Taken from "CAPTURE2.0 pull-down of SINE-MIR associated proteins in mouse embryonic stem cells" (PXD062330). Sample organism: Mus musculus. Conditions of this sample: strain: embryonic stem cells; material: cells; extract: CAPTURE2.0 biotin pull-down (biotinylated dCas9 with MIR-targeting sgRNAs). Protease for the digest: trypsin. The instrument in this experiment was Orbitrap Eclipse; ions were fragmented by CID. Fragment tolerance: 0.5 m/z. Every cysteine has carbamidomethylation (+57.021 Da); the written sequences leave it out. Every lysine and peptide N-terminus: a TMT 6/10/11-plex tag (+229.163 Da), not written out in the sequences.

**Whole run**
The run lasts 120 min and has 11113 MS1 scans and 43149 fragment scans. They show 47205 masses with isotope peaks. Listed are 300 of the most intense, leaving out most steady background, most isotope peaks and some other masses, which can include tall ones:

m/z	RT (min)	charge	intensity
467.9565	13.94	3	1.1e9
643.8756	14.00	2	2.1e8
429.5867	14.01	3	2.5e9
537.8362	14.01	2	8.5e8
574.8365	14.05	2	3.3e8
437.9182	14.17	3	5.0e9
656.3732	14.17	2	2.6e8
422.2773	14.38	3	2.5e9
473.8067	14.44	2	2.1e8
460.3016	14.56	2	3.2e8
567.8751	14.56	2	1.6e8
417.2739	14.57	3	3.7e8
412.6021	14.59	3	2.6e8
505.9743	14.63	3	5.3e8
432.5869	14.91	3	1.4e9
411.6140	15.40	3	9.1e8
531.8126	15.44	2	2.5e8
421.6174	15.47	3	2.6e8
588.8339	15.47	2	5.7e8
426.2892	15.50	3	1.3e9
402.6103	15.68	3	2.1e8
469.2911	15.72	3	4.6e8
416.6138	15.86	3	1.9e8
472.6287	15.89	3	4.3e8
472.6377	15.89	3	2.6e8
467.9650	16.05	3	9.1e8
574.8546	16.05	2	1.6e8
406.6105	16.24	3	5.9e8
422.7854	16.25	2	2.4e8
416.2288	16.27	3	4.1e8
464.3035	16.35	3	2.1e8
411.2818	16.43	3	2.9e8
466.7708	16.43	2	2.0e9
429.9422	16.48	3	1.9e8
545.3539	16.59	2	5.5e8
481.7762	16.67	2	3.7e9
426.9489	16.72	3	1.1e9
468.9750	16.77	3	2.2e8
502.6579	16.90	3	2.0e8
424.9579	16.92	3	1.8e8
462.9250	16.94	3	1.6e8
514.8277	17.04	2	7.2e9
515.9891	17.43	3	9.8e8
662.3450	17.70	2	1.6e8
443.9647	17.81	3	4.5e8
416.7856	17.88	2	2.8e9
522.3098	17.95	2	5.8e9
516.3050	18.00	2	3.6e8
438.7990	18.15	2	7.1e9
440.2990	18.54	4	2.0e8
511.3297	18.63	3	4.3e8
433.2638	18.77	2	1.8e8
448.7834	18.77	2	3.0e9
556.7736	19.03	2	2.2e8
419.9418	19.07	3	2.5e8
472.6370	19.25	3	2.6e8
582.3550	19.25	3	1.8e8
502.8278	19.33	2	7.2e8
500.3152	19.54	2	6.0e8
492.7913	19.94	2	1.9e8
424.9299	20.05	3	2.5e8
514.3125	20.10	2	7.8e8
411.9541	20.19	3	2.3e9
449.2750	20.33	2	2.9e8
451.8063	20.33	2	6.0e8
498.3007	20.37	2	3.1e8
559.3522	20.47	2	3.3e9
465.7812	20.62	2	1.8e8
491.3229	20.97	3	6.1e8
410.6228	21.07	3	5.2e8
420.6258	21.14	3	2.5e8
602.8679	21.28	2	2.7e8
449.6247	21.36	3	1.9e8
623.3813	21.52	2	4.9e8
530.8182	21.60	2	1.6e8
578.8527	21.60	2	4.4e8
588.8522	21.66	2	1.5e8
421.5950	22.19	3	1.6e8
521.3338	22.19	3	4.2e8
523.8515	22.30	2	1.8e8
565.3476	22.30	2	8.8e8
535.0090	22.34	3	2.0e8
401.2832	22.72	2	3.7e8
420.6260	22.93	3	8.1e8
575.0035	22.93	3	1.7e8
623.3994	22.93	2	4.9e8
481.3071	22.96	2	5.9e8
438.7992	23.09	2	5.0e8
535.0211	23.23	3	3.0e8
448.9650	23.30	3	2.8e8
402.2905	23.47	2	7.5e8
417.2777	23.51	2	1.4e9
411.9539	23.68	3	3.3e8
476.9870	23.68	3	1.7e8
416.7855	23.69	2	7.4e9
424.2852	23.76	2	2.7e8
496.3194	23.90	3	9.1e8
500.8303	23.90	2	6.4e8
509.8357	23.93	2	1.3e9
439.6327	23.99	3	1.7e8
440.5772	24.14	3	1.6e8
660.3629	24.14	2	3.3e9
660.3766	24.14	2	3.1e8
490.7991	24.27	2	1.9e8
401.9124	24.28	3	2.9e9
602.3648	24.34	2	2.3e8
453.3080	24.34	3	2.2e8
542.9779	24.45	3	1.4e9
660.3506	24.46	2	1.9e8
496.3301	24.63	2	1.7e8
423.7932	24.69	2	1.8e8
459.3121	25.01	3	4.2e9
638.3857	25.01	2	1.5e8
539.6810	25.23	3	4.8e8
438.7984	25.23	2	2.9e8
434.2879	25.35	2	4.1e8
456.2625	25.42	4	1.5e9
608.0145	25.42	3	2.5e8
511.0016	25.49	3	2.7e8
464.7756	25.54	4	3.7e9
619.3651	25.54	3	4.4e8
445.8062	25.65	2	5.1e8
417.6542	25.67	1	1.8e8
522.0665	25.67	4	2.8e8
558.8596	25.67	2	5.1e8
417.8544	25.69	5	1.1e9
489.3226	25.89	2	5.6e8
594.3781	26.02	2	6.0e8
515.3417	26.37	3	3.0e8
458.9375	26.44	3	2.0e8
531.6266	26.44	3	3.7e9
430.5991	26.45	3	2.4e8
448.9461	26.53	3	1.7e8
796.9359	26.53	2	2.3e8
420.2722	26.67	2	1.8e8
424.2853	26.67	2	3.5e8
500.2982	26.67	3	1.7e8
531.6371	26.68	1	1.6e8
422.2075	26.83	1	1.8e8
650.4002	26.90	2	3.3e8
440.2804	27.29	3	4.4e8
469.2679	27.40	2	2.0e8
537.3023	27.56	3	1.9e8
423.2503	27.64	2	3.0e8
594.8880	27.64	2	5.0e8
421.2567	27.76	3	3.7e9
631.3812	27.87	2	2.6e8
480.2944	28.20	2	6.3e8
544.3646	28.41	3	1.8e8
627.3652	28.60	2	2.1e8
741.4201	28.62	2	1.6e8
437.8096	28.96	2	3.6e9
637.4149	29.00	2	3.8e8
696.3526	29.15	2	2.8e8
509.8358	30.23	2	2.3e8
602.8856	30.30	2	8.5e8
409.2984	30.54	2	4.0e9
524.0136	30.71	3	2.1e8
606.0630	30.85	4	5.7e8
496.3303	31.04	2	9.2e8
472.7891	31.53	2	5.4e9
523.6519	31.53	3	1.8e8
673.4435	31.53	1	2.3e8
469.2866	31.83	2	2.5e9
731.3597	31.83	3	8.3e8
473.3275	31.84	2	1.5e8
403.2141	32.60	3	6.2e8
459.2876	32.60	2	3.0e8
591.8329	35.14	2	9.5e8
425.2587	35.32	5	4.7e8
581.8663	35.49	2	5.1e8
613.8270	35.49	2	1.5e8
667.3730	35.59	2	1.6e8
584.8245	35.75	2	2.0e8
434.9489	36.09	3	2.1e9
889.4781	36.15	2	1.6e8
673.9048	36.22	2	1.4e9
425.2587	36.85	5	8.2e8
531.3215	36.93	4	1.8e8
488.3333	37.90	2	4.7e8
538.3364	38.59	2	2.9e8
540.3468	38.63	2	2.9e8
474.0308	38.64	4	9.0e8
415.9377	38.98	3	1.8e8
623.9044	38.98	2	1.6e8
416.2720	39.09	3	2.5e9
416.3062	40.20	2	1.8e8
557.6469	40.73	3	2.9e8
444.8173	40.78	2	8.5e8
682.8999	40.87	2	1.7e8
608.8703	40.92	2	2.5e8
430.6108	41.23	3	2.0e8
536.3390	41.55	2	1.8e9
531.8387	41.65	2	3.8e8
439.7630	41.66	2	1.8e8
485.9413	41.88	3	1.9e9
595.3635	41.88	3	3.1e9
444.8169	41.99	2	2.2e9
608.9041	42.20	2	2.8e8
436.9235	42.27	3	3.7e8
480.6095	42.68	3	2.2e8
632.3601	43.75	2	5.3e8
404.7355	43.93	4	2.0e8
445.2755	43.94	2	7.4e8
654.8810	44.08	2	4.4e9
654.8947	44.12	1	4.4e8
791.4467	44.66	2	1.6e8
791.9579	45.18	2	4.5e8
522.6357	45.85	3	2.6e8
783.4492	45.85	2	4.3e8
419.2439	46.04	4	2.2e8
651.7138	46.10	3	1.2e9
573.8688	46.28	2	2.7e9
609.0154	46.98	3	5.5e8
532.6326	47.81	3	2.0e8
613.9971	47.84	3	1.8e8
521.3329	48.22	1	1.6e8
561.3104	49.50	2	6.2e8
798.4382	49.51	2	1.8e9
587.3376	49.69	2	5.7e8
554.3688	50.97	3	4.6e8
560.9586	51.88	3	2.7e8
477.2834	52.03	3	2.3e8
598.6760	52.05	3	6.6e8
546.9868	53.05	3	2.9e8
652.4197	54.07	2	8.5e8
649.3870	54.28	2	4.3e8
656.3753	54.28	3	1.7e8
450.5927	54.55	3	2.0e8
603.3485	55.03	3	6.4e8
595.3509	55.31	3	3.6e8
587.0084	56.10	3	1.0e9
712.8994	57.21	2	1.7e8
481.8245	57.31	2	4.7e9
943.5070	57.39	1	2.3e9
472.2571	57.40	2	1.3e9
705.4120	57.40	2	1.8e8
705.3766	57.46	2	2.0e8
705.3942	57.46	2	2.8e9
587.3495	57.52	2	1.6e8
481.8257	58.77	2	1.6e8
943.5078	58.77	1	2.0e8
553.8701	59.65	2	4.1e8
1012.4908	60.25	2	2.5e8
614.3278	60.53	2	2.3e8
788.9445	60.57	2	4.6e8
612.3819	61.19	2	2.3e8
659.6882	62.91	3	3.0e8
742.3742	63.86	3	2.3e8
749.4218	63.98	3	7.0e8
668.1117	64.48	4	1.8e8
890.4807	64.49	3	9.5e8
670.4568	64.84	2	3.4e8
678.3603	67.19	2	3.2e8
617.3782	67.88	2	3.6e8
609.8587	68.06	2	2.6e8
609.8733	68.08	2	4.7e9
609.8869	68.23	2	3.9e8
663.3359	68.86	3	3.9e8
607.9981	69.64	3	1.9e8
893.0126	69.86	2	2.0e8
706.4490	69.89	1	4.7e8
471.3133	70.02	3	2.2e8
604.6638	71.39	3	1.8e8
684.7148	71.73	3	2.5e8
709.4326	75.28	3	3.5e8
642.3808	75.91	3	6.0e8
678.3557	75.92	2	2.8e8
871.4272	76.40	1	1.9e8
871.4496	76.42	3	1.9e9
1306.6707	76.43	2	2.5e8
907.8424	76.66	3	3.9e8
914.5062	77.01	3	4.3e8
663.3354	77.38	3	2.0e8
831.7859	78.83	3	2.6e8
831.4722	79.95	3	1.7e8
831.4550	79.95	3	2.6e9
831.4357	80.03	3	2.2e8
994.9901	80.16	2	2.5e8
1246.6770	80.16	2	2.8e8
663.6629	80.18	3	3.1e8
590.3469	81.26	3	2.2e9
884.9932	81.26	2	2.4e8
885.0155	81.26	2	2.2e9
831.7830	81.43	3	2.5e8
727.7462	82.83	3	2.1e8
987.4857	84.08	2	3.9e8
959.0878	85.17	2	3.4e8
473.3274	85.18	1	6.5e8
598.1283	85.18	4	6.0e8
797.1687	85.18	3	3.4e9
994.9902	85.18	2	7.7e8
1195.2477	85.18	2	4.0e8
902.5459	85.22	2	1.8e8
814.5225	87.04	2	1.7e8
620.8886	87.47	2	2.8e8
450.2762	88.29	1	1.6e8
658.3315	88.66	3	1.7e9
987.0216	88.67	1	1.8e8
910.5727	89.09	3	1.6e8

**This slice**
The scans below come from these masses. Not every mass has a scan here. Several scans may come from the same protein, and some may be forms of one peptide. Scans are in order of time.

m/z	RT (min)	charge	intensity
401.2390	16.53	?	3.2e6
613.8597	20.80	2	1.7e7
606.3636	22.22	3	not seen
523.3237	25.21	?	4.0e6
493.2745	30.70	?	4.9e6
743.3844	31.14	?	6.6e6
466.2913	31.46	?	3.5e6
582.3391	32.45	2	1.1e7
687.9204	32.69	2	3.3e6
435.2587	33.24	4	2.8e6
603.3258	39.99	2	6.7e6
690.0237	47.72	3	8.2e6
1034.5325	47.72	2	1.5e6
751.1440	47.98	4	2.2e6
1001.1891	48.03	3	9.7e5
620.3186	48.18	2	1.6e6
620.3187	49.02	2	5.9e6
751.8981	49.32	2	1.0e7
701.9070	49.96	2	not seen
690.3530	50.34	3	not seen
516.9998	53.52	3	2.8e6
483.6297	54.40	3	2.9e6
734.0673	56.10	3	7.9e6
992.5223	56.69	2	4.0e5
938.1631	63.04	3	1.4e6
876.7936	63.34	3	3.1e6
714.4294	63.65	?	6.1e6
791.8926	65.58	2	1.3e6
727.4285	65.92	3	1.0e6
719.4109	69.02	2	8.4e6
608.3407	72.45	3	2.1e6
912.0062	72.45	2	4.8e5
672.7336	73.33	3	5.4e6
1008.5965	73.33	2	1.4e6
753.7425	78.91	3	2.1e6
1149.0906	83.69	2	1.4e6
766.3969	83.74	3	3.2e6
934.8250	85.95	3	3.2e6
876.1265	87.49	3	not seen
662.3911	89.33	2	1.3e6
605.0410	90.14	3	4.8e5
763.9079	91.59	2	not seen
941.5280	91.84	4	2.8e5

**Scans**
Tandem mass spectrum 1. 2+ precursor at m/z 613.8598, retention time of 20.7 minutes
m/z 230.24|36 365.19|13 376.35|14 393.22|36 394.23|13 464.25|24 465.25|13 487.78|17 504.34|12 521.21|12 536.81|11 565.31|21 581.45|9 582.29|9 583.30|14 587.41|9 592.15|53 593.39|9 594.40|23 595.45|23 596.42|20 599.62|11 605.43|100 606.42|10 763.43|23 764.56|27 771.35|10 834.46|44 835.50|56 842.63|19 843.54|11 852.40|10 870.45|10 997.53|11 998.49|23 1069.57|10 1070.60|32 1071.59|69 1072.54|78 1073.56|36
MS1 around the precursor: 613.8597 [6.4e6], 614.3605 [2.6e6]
Best match: YAGTTQK
Probability: 0.99
Source protein: Pro-Pol-dUTPase polyprotein (pro-pol-dUTPase, V9H0W7)
Fragment ions:
376.35  y1
504.34  y2
763.43  y5
834.46  y6
393.22  b1
464.25  b2
521.21  b3
587.41  y3-H2O
365.19  a1
394.23  b1 M+1

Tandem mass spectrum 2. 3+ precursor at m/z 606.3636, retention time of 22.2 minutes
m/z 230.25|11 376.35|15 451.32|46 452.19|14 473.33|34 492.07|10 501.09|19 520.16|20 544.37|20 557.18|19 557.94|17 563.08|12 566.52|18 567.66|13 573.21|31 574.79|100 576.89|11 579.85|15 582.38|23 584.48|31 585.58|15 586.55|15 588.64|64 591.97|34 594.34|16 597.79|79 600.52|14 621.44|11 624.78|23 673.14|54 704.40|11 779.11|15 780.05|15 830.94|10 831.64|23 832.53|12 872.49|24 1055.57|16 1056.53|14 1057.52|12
Best match: KAAGDVSQEPK
Probability: 0.70
Lower-ranked matches: KAGDAESRAPK (0.25)
The fragments do not clearly separate these candidates.
Source protein: High mobility group nucleosome-binding domain-containing protein 5 (Hmgn5, Q9JL35), if the peptide is right
Fragment ions (top candidate):
376.35  y1
473.33  y2
451.32  b5^2
501.09  b6^2
544.37  b7^2
673.14  b9^2
600.52  p-H2O^3

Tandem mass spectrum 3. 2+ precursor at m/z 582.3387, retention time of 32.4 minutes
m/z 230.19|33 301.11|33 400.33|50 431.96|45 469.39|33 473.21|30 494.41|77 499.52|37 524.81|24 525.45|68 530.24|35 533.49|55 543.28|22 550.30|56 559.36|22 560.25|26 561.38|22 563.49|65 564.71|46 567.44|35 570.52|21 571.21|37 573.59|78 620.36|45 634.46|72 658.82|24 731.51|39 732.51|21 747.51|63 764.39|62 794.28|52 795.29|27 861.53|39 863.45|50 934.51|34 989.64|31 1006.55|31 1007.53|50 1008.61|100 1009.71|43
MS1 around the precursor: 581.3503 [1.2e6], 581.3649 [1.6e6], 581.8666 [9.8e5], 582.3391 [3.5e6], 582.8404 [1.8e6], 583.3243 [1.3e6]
Best match: AVYALNQR
Probability: 0.99
Source protein: Pro-Pol-dUTPase polyprotein (pro-pol-dUTPase, V9H0W7)
Fragment ions:
530.24  y4
764.39  y6
863.45  y7
400.33  b2
563.49  b3
634.46  b4
747.51  b5
861.53  b6
989.64  b7
301.11  b1 or y5^2
573.59  p-H2O^2

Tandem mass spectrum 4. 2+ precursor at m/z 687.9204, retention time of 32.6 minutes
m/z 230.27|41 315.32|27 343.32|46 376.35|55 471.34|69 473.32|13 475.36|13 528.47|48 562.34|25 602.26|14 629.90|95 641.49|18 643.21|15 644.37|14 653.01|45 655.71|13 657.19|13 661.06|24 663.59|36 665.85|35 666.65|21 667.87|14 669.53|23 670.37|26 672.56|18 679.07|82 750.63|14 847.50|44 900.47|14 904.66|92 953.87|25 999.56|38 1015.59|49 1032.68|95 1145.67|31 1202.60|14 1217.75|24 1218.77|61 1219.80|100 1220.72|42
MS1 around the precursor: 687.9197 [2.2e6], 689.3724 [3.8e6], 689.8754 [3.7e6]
Best match: IQGPSTSVK
Probability: 0.99
Source protein: Pro-Pol-dUTPase polyprotein (pro-pol-dUTPase, V9H0W7)
Fragment ions:
376.35  y1
475.36  y2
562.34  y3
663.59  y4
750.63  y5
847.50  y6
904.66  y7
1032.68  y8
343.32  b1
471.34  b2
528.47  b3
900.47  b7
999.56  b8
315.32  a1
679.07  p-H2O^2

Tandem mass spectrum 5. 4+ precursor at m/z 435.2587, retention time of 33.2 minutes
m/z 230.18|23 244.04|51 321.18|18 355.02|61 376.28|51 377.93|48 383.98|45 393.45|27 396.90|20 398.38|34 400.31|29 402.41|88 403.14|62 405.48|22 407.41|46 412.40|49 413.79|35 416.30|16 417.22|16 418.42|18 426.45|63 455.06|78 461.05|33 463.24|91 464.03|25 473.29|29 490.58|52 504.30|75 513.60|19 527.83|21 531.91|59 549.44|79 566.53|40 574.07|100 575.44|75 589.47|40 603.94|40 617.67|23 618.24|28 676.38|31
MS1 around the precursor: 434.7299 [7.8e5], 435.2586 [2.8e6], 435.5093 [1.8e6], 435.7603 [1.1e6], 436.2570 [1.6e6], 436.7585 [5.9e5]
Best match: IFVSHVNAHQK
Probability: 0.99
Source protein: Pro-Pol-dUTPase polyprotein (pro-pol-dUTPase, V9H0W7)
Fragment ions:
376.28  y1
504.30  y2
321.18  y3^2
413.79  y5^2
463.24  y6^2
531.91  y7^2
575.44  y8^2
417.22  y9^3
589.47  b3
676.38  b4
407.41  b5^2
549.44  b8^2
618.24  b9^2

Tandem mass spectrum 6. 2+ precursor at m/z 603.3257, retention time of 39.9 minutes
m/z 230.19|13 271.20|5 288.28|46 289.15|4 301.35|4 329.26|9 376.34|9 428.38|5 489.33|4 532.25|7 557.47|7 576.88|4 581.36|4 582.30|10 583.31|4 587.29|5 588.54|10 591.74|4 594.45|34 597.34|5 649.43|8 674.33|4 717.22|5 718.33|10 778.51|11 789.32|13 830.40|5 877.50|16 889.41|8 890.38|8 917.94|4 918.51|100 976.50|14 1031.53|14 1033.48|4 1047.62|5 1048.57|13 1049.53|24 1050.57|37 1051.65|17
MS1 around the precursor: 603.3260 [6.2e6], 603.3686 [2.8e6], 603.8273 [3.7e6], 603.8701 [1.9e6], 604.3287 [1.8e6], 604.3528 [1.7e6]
Best match: SSQWAELR
Probability: 0.99
Source protein: Pro-Pol-dUTPase polyprotein (pro-pol-dUTPase, V9H0W7)
Fragment ions:
288.28  y2
674.33  y5
889.41  y7
532.25  b3
718.33  b4
789.32  b5
918.51  b6
1031.53  b7
271.20  y2-NH3
376.34  a2
594.45  p-H2O^2

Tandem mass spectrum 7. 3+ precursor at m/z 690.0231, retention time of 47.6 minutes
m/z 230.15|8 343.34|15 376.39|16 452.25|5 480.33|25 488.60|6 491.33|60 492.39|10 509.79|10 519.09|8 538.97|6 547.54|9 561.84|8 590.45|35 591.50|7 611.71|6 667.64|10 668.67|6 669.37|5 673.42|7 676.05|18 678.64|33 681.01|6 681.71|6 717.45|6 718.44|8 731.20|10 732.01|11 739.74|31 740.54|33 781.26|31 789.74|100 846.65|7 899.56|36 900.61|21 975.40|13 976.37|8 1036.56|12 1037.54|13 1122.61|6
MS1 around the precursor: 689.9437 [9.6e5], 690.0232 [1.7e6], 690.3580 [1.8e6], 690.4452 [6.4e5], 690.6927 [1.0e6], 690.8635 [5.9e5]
Best match: VTSAEEEFNNQVDK
Probability: 0.99
Source protein: Pro-Pol-dUTPase polyprotein (pro-pol-dUTPase, V9H0W7)
Fragment ions:
376.39  y1
491.33  y2
590.45  y3
718.44  y4
547.54  y7^2
611.71  y8^2
717.45  b5
846.65  b6
975.40  b7
488.60  b7^2
1122.61  b8
561.84  b8^2
676.05  b10^2
739.74  b11^2
789.74  b12^2
732.01  y10-H2O^2
731.20  b11-H2O^2
492.39  y2 M+1
591.50  y3 M+1
976.37  b7 M+1

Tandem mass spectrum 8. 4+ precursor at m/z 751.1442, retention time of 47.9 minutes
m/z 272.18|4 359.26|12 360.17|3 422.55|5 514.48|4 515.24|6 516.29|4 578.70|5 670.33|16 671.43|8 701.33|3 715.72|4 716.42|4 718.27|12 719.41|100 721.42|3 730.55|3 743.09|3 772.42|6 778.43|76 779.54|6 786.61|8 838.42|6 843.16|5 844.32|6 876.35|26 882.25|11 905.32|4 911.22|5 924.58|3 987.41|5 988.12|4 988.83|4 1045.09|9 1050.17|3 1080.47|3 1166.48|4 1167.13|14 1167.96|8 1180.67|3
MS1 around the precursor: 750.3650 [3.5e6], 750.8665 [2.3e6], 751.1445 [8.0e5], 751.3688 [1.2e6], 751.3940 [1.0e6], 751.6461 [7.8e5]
Best match: ADLATAAADCQICQQQKPTLSPR
Probability: 0.90
Source protein: Pro-Pol-dUTPase polyprotein (pro-pol-dUTPase, V9H0W7)
Fragment ions:
272.18  y2
359.26  y3
670.33  y6
514.48  y7^2
786.61  y11^2
843.16  y12^2
701.33  b5
772.42  b6
988.12  b16^2
1166.48  b17^2
360.17  y3 M+1
671.43  y6 M+1

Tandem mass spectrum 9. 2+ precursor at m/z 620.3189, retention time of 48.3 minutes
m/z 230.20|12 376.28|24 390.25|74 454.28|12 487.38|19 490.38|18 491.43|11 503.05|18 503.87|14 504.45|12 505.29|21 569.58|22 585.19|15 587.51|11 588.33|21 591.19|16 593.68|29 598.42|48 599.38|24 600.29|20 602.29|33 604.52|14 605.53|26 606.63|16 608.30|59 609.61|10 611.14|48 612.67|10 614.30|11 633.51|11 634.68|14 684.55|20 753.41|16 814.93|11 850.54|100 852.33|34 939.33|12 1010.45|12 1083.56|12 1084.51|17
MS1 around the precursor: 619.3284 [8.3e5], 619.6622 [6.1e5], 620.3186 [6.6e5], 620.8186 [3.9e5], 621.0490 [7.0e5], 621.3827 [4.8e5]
Best match: AWFTDGSAR
Probability: 0.99
Source protein: Pro-Pol-dUTPase polyprotein (pro-pol-dUTPase, V9H0W7)
Fragment ions:
390.25  y4
505.29  y5
753.41  y7
487.38  b2
850.54  b5
588.33  y6-H2O
611.14  p-H2O^2

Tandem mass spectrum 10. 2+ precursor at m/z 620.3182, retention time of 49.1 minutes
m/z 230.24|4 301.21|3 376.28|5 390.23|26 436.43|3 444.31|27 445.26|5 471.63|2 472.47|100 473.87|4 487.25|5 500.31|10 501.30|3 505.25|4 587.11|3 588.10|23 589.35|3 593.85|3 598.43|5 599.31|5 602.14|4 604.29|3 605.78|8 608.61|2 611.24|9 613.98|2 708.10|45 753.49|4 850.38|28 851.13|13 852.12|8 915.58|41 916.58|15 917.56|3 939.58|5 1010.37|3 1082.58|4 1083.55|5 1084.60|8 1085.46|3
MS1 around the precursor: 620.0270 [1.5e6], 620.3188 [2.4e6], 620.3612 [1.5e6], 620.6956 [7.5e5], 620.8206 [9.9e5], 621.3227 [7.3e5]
The same precursor as scan 9. Recurring here: scan 9's b5, y4, y5 and y7.
Best match: AWFTDGSAR
Probability: 0.98
Source protein: Pro-Pol-dUTPase polyprotein (pro-pol-dUTPase, V9H0W7)
Fragment ions:
390.23  y4
505.25  y5
753.49  y7
939.58  y8
301.21  b1
850.38  b5
589.35  y6-NH3
611.24  p-H2O^2

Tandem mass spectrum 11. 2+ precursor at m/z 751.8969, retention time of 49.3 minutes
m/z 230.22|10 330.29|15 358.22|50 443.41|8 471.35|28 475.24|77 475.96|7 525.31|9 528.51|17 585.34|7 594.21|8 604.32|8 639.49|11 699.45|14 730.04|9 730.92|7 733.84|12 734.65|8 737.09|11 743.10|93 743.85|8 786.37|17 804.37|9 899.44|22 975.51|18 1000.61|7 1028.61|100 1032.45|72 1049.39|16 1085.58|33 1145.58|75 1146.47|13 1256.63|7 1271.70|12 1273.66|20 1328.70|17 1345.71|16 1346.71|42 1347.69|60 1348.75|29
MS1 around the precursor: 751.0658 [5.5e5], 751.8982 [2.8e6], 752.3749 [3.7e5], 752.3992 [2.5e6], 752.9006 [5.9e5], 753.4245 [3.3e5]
Best match: QLGGNSLEGWGR
Probability: 0.99
Source protein: Pro-Pol-dUTPase polyprotein (pro-pol-dUTPase, V9H0W7)
Fragment ions:
475.24  y4
604.32  y5
804.37  y7
975.51  y9
1032.45  y10
1145.58  y11
358.22  b1
471.35  b2
528.51  b3
585.34  b4
699.45  b5
899.44  b7
1028.61  b8
1085.58  b9
1271.70  b10
1328.70  b11
330.29  a1
443.41  a2
1000.61  a8
786.37  b6 or y7-H2O
743.10  p-H2O^2
1146.47  y11 M+1

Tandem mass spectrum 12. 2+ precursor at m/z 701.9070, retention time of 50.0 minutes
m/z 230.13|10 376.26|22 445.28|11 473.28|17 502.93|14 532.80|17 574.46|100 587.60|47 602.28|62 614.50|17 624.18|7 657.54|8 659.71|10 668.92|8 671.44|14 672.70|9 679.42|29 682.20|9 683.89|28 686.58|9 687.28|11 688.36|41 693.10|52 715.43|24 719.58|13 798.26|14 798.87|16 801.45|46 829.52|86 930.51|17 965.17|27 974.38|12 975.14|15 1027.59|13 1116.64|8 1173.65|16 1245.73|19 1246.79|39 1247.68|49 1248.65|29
Best match: GWEINPTK
Probability: 0.99
Source protein: Pro-Pol-dUTPase polyprotein (pro-pol-dUTPase, V9H0W7)
Fragment ions:
376.26  y1
574.46  y3
688.36  y4
801.45  y5
930.51  y6
1116.64  y7
473.28  b2
602.28  b3
715.43  b4
829.52  b5
1027.59  b7
671.44  y4-NH3
445.28  a2
693.10  p-H2O^2

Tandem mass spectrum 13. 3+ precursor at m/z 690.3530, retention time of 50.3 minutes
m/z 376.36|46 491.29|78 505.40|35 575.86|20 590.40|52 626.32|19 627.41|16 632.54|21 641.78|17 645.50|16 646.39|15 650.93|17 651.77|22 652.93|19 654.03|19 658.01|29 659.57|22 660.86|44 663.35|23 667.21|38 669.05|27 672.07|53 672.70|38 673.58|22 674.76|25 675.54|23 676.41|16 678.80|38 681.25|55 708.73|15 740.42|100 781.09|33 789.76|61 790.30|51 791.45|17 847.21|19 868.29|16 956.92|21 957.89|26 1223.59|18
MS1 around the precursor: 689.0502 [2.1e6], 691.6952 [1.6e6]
Best match: VTSAEEEFN[+0.9840]NQVDK
Probability: 0.45
Lower-ranked matches: VTSAEEEFNN[+0.9840]QVDK (0.15); VTSAEEEFNNQ[+0.9840]VDK (0.10); something else (0.30)
Localization is not certain.
Source protein: Pro-Pol-dUTPase polyprotein (pro-pol-dUTPase, V9H0W7), if the peptide is right
Fragment ions (top candidate):
376.36  y1
491.29  y2
590.40  y3
1223.59  y8
740.42  b11^2
789.76  b12^2
847.21  b13^2
781.09  b12-H2O^2

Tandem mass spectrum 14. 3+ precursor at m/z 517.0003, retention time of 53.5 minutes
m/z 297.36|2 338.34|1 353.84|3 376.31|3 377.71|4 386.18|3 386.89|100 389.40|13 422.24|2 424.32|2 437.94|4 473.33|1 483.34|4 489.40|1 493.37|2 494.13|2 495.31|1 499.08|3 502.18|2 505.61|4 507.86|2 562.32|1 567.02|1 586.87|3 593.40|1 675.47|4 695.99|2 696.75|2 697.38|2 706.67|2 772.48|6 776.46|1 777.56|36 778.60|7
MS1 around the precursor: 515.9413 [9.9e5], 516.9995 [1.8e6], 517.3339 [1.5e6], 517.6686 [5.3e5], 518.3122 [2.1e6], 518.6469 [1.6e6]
Best match: LLHLAPPTTK
Probability: 0.99
Source protein: Pro-Pol-dUTPase polyprotein (pro-pol-dUTPase, V9H0W7)
Fragment ions:
376.31  y1
675.47  y4
772.48  y5
386.89  y5^2
422.24  y6^2
353.84  b4^2
777.56  b5
389.40  b5^2
437.94  b6^2
778.60  b5 M+1

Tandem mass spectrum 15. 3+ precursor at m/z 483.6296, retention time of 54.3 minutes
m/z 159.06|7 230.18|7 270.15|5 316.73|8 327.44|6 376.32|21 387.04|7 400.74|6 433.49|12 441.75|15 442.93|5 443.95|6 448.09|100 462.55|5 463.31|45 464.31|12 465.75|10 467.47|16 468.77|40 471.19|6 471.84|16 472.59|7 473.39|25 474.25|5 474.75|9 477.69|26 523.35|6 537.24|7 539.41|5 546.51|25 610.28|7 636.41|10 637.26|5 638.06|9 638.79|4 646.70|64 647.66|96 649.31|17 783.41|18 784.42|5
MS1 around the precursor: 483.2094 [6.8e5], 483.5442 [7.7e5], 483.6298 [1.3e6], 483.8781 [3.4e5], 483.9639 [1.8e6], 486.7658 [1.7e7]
Best match: RPLGFWSK
Probability: 0.98
Source protein: Pro-Pol-dUTPase polyprotein (pro-pol-dUTPase, V9H0W7)
Fragment ions:
376.32  y1
463.31  y2
649.31  y3
327.44  b4^2
400.74  b5^2
537.24  b7^2
474.75  y6-H2O^2
523.35  y7-H2O^2
636.41  b4-NH3
477.69  p-H2O^3
159.06  imm W
464.31  y2 M+1
637.26  b4-NH3 M+1

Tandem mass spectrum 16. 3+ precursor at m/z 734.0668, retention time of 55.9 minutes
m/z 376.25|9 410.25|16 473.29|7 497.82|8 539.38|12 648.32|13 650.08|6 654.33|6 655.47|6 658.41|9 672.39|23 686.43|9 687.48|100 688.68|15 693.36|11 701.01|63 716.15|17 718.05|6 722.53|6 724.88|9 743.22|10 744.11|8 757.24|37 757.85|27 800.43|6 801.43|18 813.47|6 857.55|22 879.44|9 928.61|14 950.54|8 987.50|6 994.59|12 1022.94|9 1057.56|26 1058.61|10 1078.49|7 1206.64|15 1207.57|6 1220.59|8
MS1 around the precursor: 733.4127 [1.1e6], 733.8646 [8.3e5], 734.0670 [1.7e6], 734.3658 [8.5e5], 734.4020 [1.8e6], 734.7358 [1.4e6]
Best match: DGGYAWAQQHGLPLTK
Probability: 0.99
Source protein: a variant or close relative of Pro-Pol-dUTPase polyprotein (pro-pol-dUTPase, V9H0W7)
Fragment ions:
376.25  y1
687.48  y4
800.43  y5
857.55  y6
994.59  y7
497.82  y7^2
928.61  y15^2
693.36  b5
879.44  b6
950.54  b7
1078.49  b8
1206.64  b9
672.39  b10^2
701.01  b11^2
757.24  b12^2
688.68  y4 M+1
1207.57  b9 M+1

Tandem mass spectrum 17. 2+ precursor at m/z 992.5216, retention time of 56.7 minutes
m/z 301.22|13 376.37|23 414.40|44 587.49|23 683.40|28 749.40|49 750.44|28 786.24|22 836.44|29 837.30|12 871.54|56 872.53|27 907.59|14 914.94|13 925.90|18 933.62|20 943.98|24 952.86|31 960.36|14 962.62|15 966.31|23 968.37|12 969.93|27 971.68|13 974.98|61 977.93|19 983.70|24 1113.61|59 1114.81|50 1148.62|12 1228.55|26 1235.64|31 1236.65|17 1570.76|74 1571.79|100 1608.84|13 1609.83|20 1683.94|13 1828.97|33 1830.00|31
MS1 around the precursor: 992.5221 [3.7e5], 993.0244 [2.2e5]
Best match: ALPSSADNYSPFEK
Probability: 0.99
Source protein: Pro-Pol-dUTPase polyprotein (pro-pol-dUTPase, V9H0W7)
Fragment ions:
376.37  y1
749.40  y4
836.44  y5
1113.61  y7
1228.55  y8
1570.76  y12
786.24  y12^2
1683.94  y13
301.22  b1
414.40  b2
871.54  b7
1148.62  b9
1235.64  b10
1608.84  b13
968.37  b8-NH3
983.70  p-H2O^2
750.44  y4 M+1
837.30  y5 M+1
872.53  b7 M+1
1114.81  y7 M+1
1236.65  b10 M+1

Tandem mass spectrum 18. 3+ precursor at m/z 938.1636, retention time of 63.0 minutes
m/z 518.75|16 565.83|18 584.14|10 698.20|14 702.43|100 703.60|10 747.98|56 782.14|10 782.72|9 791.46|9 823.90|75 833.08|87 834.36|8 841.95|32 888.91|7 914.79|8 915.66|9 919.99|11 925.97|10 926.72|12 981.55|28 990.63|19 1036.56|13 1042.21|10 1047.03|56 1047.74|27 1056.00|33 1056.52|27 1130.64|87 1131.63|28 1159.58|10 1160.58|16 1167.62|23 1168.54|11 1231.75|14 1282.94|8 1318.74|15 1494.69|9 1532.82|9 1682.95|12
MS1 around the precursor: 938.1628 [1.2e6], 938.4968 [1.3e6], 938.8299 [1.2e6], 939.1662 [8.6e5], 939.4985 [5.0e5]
Best match: LHEEVAQMPMVSTPVTMPSAAK
Probability: 0.90
Source protein: Pro-Pol-dUTPase polyprotein (pro-pol-dUTPase, V9H0W7)
Fragment ions:
702.43  y5
1130.64  y9
565.83  y9^2
1231.75  y10
1318.74  y11
823.90  y14^2
888.91  y15^2
1036.56  b7
518.75  b7^2
1167.62  b8
1494.69  b11
747.98  b11^2
791.46  b12^2
1682.95  b13
841.95  b13^2
990.63  b16^2
1056.00  b17^2
833.08  b13-H2O^2
981.55  b16-H2O^2
1047.03  b17-H2O^2
703.60  y5 M+1
1131.63  y9 M+1
1168.54  b8 M+1

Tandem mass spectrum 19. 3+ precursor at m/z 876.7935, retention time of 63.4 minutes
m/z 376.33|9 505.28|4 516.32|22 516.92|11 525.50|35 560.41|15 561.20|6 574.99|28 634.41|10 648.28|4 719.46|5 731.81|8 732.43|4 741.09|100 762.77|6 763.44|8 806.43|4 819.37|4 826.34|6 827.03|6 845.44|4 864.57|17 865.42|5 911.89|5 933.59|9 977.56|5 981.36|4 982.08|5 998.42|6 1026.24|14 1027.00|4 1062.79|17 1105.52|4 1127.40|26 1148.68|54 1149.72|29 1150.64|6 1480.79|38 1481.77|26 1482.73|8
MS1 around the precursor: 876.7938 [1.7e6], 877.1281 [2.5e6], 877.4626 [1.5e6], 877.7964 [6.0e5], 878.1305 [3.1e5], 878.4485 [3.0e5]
Best match: HAPIASWGVPYDQLTEEEK
Probability: 0.99
Source protein: Pro-Pol-dUTPase polyprotein (pro-pol-dUTPase, V9H0W7)
Fragment ions:
376.33  y1
505.28  y2
634.41  y3
763.44  y4
864.57  y5
977.56  y6
1105.52  y7
1480.79  y10
741.09  y10^2
911.89  y13^2
719.46  b5
806.43  b6
525.50  b8^2
1148.68  b9
574.99  b9^2
826.34  b13^2
933.59  b15^2
1062.79  b17^2
1127.40  b18^2
982.08  y15-H2O^2
516.32  b8-H2O^2
865.42  y5 M+1
1149.72  b9 M+1
1481.77  y10 M+1

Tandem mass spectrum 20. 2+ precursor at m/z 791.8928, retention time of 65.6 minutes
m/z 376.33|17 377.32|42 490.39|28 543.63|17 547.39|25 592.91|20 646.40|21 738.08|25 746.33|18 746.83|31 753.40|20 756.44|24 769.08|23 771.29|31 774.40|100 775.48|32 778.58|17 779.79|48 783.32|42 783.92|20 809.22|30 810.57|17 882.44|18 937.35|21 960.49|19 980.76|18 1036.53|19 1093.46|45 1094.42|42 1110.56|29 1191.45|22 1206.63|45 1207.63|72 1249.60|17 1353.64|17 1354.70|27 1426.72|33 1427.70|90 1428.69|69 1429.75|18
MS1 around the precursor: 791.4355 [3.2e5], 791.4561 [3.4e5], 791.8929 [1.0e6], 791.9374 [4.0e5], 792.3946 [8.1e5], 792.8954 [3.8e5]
Best match: FLGVQWCGACR
Probability: 0.99
Source protein: Pro-Pol-dUTPase polyprotein (pro-pol-dUTPase, V9H0W7)
Fragment ions:
809.22  y6
937.35  y7
1036.53  y8
1093.46  y9
1206.63  y10
377.32  b1
490.39  b2
547.39  b3
646.40  b4
774.40  b5
960.49  b6
756.44  b5-H2O
783.32  p-H2O^2
775.48  b5 M+1

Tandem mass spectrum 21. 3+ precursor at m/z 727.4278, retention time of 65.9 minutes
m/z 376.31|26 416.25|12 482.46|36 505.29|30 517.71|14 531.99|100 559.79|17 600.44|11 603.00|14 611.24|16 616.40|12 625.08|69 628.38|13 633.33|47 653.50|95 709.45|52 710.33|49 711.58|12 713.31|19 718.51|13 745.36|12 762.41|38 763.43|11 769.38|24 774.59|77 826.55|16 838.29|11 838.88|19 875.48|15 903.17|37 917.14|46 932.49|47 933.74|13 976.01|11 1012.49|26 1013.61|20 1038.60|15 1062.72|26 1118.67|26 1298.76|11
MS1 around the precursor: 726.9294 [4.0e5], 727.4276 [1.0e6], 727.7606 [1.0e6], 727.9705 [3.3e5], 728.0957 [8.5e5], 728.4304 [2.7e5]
Best match: KAASFVWGLEQEK
Probability: 0.99
Source protein: Pro-Pol-dUTPase polyprotein (pro-pol-dUTPase, V9H0W7)
Fragment ions:
376.31  y1
505.29  y2
633.33  y3
762.41  y4
875.48  y5
932.49  y6
1118.67  y7
559.79  y7^2
482.46  b5^2
1062.72  b6
531.99  b6^2
625.08  b7^2
653.50  b8^2
774.59  b10^2
838.88  b11^2
903.17  b12^2
745.36  y4-NH3
600.44  y8-H2O^2
763.43  y4 M+1

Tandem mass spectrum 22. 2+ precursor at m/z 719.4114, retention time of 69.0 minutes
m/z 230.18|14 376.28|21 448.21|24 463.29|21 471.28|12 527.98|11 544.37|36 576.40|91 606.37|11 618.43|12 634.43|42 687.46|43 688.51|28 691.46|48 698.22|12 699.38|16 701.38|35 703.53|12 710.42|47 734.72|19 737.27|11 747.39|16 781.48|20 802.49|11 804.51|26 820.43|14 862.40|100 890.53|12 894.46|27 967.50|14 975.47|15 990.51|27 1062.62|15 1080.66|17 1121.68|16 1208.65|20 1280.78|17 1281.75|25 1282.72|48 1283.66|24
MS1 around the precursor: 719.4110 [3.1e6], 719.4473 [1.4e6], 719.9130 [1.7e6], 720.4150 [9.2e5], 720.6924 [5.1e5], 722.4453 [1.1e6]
Best match: SMWIDISK
Probability: 0.85
Lower-ranked matches: SMWIDLSK (0.15)
Leucine and isoleucine cannot be told apart here.
Source protein: Pro-Pol-dUTPase polyprotein (pro-pol-dUTPase, V9H0W7)
Fragment ions (top candidate):
376.28  y1
463.29  y2
576.40  y3
691.46  y4
804.51  y5
990.51  y6
1121.68  y7
448.21  b2
634.43  b3
747.39  b4
862.40  b5
975.47  b6
1062.62  b7
606.37  a3
710.42  p-H2O^2

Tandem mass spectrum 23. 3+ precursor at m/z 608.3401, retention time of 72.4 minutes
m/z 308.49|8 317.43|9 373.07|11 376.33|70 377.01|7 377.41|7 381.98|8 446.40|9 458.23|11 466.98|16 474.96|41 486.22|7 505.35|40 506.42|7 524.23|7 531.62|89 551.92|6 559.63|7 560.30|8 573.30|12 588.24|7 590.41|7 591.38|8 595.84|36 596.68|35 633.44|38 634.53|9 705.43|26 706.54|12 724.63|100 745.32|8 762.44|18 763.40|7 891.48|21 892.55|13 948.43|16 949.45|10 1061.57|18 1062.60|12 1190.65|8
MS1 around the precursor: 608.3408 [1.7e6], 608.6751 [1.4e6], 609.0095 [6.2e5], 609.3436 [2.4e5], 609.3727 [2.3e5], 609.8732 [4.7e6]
Compared with scan 21, the neutral mass is about 357.26 Da lighter. Recurring here: that scan's y1, y2, y3 and y4. Moved by the same mass, divided by the ion's charge: that scan's b6 to 705.43 (b5 here), b7^2 to 446.40 (b6^2 here), b8^2 to 474.96 (b7^2 here), b10^2 to 595.84 (b9^2 here), b12^2 to 724.63 (b11^2 here).
Best match: AASFVWGLEQEK
Probability: 0.99
Source protein: Pro-Pol-dUTPase polyprotein (pro-pol-dUTPase, V9H0W7)
Fragment ions:
376.33  y1
505.35  y2
633.44  y3
317.43  y3^2
762.44  y4
381.98  y4^2
466.98  y6^2
560.30  y7^2
705.43  b5
891.48  b6
446.40  b6^2
948.43  b7
474.96  b7^2
1061.57  b8
531.62  b8^2
1190.65  b9
595.84  b9^2
724.63  b11^2
745.32  y4-NH3
458.23  y6-NH3^2 or y6-H2O^2
506.42  y2 M+1
634.53  y3 M+1
706.54  b5 M+1
763.40  y4 M+1
892.55  b6 M+1
949.45  b7 M+1
1062.60  b8 M+1

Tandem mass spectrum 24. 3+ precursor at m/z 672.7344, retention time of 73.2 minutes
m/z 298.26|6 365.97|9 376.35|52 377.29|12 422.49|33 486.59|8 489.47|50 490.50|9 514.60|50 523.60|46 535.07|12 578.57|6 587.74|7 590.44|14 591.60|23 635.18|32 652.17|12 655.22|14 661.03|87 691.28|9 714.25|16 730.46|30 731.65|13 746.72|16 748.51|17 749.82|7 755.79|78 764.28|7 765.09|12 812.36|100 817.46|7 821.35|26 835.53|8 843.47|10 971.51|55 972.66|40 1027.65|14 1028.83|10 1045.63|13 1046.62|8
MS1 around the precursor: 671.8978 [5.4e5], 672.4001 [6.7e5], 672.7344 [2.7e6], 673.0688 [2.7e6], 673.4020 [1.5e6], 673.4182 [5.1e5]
Best match: WTAAALQPLSGTTLK
Probability: 0.99
Source protein: Pro-Pol-dUTPase polyprotein (pro-pol-dUTPase, V9H0W7)
Fragment ions:
376.35  y1
489.47  y2
590.44  y3
748.51  y5
835.53  y6
1045.63  y8
523.60  y8^2
587.74  y9^2
730.46  b5
843.47  b6
422.49  b6^2
971.51  b7
486.59  b7^2
535.07  b8^2
591.60  b9^2
635.18  b10^2
714.25  b12^2
821.35  b14^2
817.46  y6-H2O
1027.65  y8-H2O
578.57  y9-H2O^2
365.97  b5^2 or y5-H2O^2
377.29  y1 M+1
490.50  y2 M+1
731.65  b5 M+1
972.66  b7 M+1
1028.83  y8-H2O M+1
1046.62  y8 M+1

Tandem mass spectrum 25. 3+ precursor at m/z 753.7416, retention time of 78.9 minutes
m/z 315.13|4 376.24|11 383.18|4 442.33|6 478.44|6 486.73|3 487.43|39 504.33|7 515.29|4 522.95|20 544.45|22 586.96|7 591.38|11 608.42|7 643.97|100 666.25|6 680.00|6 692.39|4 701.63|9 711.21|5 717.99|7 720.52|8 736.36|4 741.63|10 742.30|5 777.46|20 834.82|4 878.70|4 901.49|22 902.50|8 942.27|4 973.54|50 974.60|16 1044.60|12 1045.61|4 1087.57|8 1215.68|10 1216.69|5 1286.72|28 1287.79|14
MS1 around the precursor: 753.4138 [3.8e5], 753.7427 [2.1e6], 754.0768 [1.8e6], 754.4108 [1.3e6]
Best match: DAVWSLWQAPVGESQK
Probability: 0.99
Source protein: Pro-Pol-dUTPase polyprotein (pro-pol-dUTPase, V9H0W7)
Fragment ions:
376.24  y1
504.33  y2
591.38  y3
720.52  y4
777.46  y5
973.54  y7
1044.60  y8
522.95  y8^2
586.96  y9^2
680.00  y10^2
736.36  y11^2
515.29  b3
901.49  b6
1087.57  b7
544.45  b7^2
1215.68  b8
608.42  b8^2
1286.72  b9
643.97  b9^2
692.39  b10^2
878.70  b14^2
487.43  y7^2 or a3
902.50  b6 M+1
974.60  y7 M+1
1045.61  y8 M+1
1216.69  b8 M+1
1287.79  b9 M+1

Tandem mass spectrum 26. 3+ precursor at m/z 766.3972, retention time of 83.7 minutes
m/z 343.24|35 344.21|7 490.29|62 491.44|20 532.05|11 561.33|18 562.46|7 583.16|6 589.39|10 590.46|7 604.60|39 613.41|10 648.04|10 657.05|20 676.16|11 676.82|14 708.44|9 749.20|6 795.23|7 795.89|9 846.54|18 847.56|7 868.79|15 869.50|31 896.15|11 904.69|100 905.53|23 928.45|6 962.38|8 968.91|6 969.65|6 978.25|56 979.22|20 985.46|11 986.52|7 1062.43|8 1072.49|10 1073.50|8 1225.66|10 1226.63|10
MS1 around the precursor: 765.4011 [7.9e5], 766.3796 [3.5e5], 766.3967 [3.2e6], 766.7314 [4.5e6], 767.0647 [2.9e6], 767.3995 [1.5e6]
Best match: FVLTGVDTYSGYGFAFPAR
Probability: 0.99
Source protein: Pro-Pol-dUTPase polyprotein (pro-pol-dUTPase, V9H0W7)
Fragment ions:
343.24  y3
490.29  y4
561.33  y5
708.44  y6
928.45  y8
985.46  y9
1072.49  y10
589.39  b3
846.54  b6
532.05  b8^2
1225.66  b9
613.41  b9^2
657.05  b10^2
868.79  b14^2
904.69  b15^2
978.25  b16^2
604.60  b9-H2O^2
648.04  b10-H2O^2
968.91  b16-H2O^2
491.44  y4 M+1
562.46  y5 M+1
847.56  b6 M+1
986.52  y9 M+1
1226.63  b9 M+1

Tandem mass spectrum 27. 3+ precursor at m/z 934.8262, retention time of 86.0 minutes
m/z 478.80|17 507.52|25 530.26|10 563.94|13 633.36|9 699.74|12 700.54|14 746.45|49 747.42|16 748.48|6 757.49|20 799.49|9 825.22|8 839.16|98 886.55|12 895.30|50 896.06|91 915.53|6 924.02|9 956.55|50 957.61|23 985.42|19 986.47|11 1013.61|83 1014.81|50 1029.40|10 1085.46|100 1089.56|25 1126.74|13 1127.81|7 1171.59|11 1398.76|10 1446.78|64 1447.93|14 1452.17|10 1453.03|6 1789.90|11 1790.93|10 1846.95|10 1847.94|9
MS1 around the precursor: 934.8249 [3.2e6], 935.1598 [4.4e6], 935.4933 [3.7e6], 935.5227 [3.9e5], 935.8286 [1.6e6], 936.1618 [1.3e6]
Best match: GDQPATWWQVDYIGPLPSWK
Probability: 0.90
Source protein: a variant or close relative of Pro-Pol-dUTPase polyprotein (pro-pol-dUTPase, V9H0W7)
Fragment ions:
746.45  y4
956.55  y6
478.80  y6^2
1013.61  y7
507.52  y7^2
1126.74  y8
563.94  y8^2
530.26  b3
799.49  b6
985.42  b7
1171.59  b8
1398.76  b10
699.74  b10^2
757.49  b11^2
839.16  b12^2
1789.90  b13
895.30  b13^2
1846.95  b14
924.02  b14^2
1029.40  b16^2
886.55  b13-H2O^2
747.42  y4 M+1
957.61  y6 M+1
986.47  b7 M+1
1127.81  y8 M+1
1790.93  b13 M+1
1847.94  b14 M+1

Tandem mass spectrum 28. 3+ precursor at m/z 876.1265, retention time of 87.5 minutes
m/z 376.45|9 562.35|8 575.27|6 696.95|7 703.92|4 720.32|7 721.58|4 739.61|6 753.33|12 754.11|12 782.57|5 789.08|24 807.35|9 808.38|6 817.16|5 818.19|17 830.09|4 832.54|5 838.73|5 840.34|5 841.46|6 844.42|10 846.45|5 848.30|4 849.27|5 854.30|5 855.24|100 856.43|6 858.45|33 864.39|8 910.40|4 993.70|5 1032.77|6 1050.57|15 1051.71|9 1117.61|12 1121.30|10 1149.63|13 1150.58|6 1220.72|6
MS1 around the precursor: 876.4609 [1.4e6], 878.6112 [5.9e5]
Best match: LFTDSWAVAN[+0.9840]GLAGWSGTWK
Probability: 0.80
Lower-ranked matches: something else (0.20)
Source protein: Pro-Pol-dUTPase polyprotein (pro-pol-dUTPase, V9H0W7), if the peptide is right
Fragment ions:
376.45  y1
562.35  y2
720.32  y4
807.35  y5
993.70  y6
1121.30  y8
703.92  y11^2
739.61  y12^2
1149.63  b8
1220.72  b9
696.95  b11^2
753.33  b12^2
910.40  b15^2
789.08  y13^2 or b13^2
1050.57  y7 or b7
1150.58  b8 M+1

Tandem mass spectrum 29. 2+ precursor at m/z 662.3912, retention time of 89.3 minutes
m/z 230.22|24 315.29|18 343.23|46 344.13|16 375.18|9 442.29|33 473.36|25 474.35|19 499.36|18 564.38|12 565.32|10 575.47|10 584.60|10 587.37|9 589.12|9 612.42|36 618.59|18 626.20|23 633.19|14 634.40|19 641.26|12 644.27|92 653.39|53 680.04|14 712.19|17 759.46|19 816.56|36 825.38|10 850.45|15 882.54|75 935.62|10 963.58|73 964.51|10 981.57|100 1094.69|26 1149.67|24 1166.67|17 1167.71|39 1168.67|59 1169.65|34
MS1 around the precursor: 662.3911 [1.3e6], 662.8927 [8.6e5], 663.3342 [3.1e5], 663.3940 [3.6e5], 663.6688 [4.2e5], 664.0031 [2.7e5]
Best match: LVGLFGFWR
Probability: 0.99
Source protein: Pro-Pol-dUTPase polyprotein (pro-pol-dUTPase, V9H0W7)
Fragment ions:
565.32  y4
825.38  y6
882.54  y7
981.57  y8
343.23  b1
442.29  b2
499.36  b3
612.42  b4
759.46  b5
816.56  b6
963.58  b7
1149.67  b8
315.29  a1
935.62  a7
653.39  p-H2O^2

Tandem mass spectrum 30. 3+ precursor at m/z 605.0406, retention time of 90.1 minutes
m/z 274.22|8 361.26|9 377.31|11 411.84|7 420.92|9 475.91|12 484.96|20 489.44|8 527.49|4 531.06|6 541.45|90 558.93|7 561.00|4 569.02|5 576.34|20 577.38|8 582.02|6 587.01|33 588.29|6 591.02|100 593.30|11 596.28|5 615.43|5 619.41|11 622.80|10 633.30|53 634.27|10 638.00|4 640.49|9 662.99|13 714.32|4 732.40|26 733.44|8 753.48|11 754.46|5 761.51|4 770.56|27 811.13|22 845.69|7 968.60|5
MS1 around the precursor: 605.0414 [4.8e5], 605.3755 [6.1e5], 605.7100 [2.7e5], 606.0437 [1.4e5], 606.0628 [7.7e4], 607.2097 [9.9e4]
Best match: LALLLSQLVGSQSVR
Probability: 0.99
Source protein: Nuclear pore complex protein Nup98-Nup96 (Nup98, Q6PFD9)
Fragment ions:
274.22  y2
361.26  y3
489.44  y4
576.34  y5
633.30  y6
732.40  y7
531.06  y10^2
587.01  y11^2
527.49  b3
640.49  b4
753.48  b5
377.31  b5^2
420.92  b6^2
968.60  b7
484.96  b7^2
541.45  b8^2
591.02  b9^2
619.41  b10^2
662.99  b11^2
770.56  b13^2
615.43  y6-H2O
475.91  b7-H2O^2
582.02  b9-H2O^2
761.51  b13-H2O^2
811.13  b14-H2O^2
577.38  y5 M+1
634.27  y6 M+1
733.44  y7 M+1
754.46  b5 M+1

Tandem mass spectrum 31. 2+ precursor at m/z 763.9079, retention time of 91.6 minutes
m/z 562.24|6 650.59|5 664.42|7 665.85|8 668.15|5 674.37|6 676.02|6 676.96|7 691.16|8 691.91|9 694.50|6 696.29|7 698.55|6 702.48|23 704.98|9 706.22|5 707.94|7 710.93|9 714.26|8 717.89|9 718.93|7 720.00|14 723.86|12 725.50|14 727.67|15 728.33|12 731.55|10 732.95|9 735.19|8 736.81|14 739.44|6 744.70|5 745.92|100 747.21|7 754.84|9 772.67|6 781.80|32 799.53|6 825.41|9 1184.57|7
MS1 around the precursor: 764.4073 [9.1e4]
Best match: LLMDMALFMGR
Probability: 0.90
Source protein: Nuclear pore complex protein Nup98-Nup96 (Nup98, Q6PFD9)
Fragment ions:
694.50  y6
825.41  y7
1184.57  y10
702.48  b4
674.37  a4
754.84  p-H2O^2

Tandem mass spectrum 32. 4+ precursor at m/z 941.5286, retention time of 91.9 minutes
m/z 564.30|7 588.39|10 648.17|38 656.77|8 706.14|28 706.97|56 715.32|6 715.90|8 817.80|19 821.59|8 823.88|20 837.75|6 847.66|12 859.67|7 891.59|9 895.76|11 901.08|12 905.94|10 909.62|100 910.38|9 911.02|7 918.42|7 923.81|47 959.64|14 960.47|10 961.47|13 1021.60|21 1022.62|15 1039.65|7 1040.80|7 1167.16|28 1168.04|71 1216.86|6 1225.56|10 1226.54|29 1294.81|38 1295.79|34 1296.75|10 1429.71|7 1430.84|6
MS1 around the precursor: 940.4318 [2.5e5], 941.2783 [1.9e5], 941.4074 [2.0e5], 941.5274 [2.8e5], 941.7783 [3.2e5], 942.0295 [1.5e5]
Best match: MNIPSTSPWSVPLPLATVFTVPSPAPEVQLK with an M+1 precursor
Probability: 0.60
Lower-ranked matches: something else (0.40)
Source protein: Nuclear pore complex protein Nup98-Nup96 (Nup98, Q6PFD9), if the peptide is right
Fragment ions:
1294.81  y10
648.17  y10^2
821.59  y13^2
1167.16  y20^2
1216.86  y21^2
588.39  b3
1429.71  b11
961.47  b16^2
1039.65  b8-H2O
1225.56  b9-H2O or b21-H2O^2
1226.54  b9-NH3 or b21-NH3^2
1295.79  y10 M+1
1430.84  b11 M+1

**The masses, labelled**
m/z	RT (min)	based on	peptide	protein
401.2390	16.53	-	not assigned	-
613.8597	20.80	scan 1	YAGTTQK	pro-pol-dUTPase
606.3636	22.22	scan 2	KAAGDVSQEPK (uncertain)	Hmgn5, if the peptide is right
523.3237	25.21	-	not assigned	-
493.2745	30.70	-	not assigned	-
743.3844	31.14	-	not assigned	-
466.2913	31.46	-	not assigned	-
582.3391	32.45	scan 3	AVYALNQR	pro-pol-dUTPase
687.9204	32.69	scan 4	IQGPSTSVK	pro-pol-dUTPase
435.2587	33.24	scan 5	IFVSHVNAHQK	pro-pol-dUTPase
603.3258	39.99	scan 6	SSQWAELR	pro-pol-dUTPase
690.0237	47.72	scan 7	VTSAEEEFNNQVDK	pro-pol-dUTPase
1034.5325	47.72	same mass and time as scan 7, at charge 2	VTSAEEEFNNQVDK	pro-pol-dUTPase
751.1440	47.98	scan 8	ADLATAAADCQICQQQKPTLSPR	pro-pol-dUTPase
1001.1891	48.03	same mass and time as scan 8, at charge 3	ADLATAAADCQICQQQKPTLSPR	pro-pol-dUTPase
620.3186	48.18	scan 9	AWFTDGSAR	pro-pol-dUTPase
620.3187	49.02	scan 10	AWFTDGSAR	pro-pol-dUTPase
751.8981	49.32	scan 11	QLGGNSLEGWGR	pro-pol-dUTPase
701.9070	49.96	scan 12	GWEINPTK	pro-pol-dUTPase
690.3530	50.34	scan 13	VTSAEEEFN[+0.9840]NQVDK (only a guess)	pro-pol-dUTPase, if the peptide is right
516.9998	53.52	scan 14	LLHLAPPTTK	pro-pol-dUTPase
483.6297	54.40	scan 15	RPLGFWSK	pro-pol-dUTPase
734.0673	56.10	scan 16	DGGYAWAQQHGLPLTK	a variant or close relative of pro-pol-dUTPase
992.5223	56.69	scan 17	ALPSSADNYSPFEK	pro-pol-dUTPase
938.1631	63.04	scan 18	LHEEVAQMPMVSTPVTMPSAAK	pro-pol-dUTPase
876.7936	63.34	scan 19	HAPIASWGVPYDQLTEEEK	pro-pol-dUTPase
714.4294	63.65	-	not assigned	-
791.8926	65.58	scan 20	FLGVQWCGACR	pro-pol-dUTPase
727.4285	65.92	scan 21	KAASFVWGLEQEK	pro-pol-dUTPase
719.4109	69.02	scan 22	SMWIDISK	pro-pol-dUTPase
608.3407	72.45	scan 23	AASFVWGLEQEK	pro-pol-dUTPase
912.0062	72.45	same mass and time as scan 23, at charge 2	AASFVWGLEQEK	pro-pol-dUTPase
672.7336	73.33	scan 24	WTAAALQPLSGTTLK	pro-pol-dUTPase
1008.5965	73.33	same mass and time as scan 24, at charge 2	WTAAALQPLSGTTLK	pro-pol-dUTPase
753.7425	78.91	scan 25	DAVWSLWQAPVGESQK	pro-pol-dUTPase
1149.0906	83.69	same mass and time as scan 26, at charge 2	FVLTGVDTYSGYGFAFPAR	pro-pol-dUTPase
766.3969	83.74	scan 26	FVLTGVDTYSGYGFAFPAR	pro-pol-dUTPase
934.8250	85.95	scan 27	GDQPATWWQVDYIGPLPSWK	a variant or close relative of pro-pol-dUTPase
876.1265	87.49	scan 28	LFTDSWAVAN[+0.9840]GLAGWSGTWK (uncertain)	pro-pol-dUTPase, if the peptide is right
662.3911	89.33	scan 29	LVGLFGFWR	pro-pol-dUTPase
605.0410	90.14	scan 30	LALLLSQLVGSQSVR	Nup98
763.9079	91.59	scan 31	LLMDMALFMGR	Nup98
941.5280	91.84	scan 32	MNIPSTSPWSVPLPLATVFTVPSPAPEVQLK with an M+1 precursor (uncertain)	Nup98, if the peptide is right

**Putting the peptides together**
- Scans 1, 3, 4, 5, 6, 7, 8, 9, 10, 11, 12, 14, 15, 16, 17, 18, 19, 20, 21, 22, 23, 24, 25, 26, 27 and 29: 25 peptides of Pro-Pol-dUTPase polyprotein (pro-pol-dUTPase, V9H0W7) or of its close relatives. Scans 13 and 28 may belong here too.
- Scans 30 and 31: 2 peptides of Nuclear pore complex protein Nup98-Nup96 (Nup98, Q6PFD9). These scans cover residues 1130-1140 and 1357-1371 of its 1816 residues. Scan 32 may belong here too.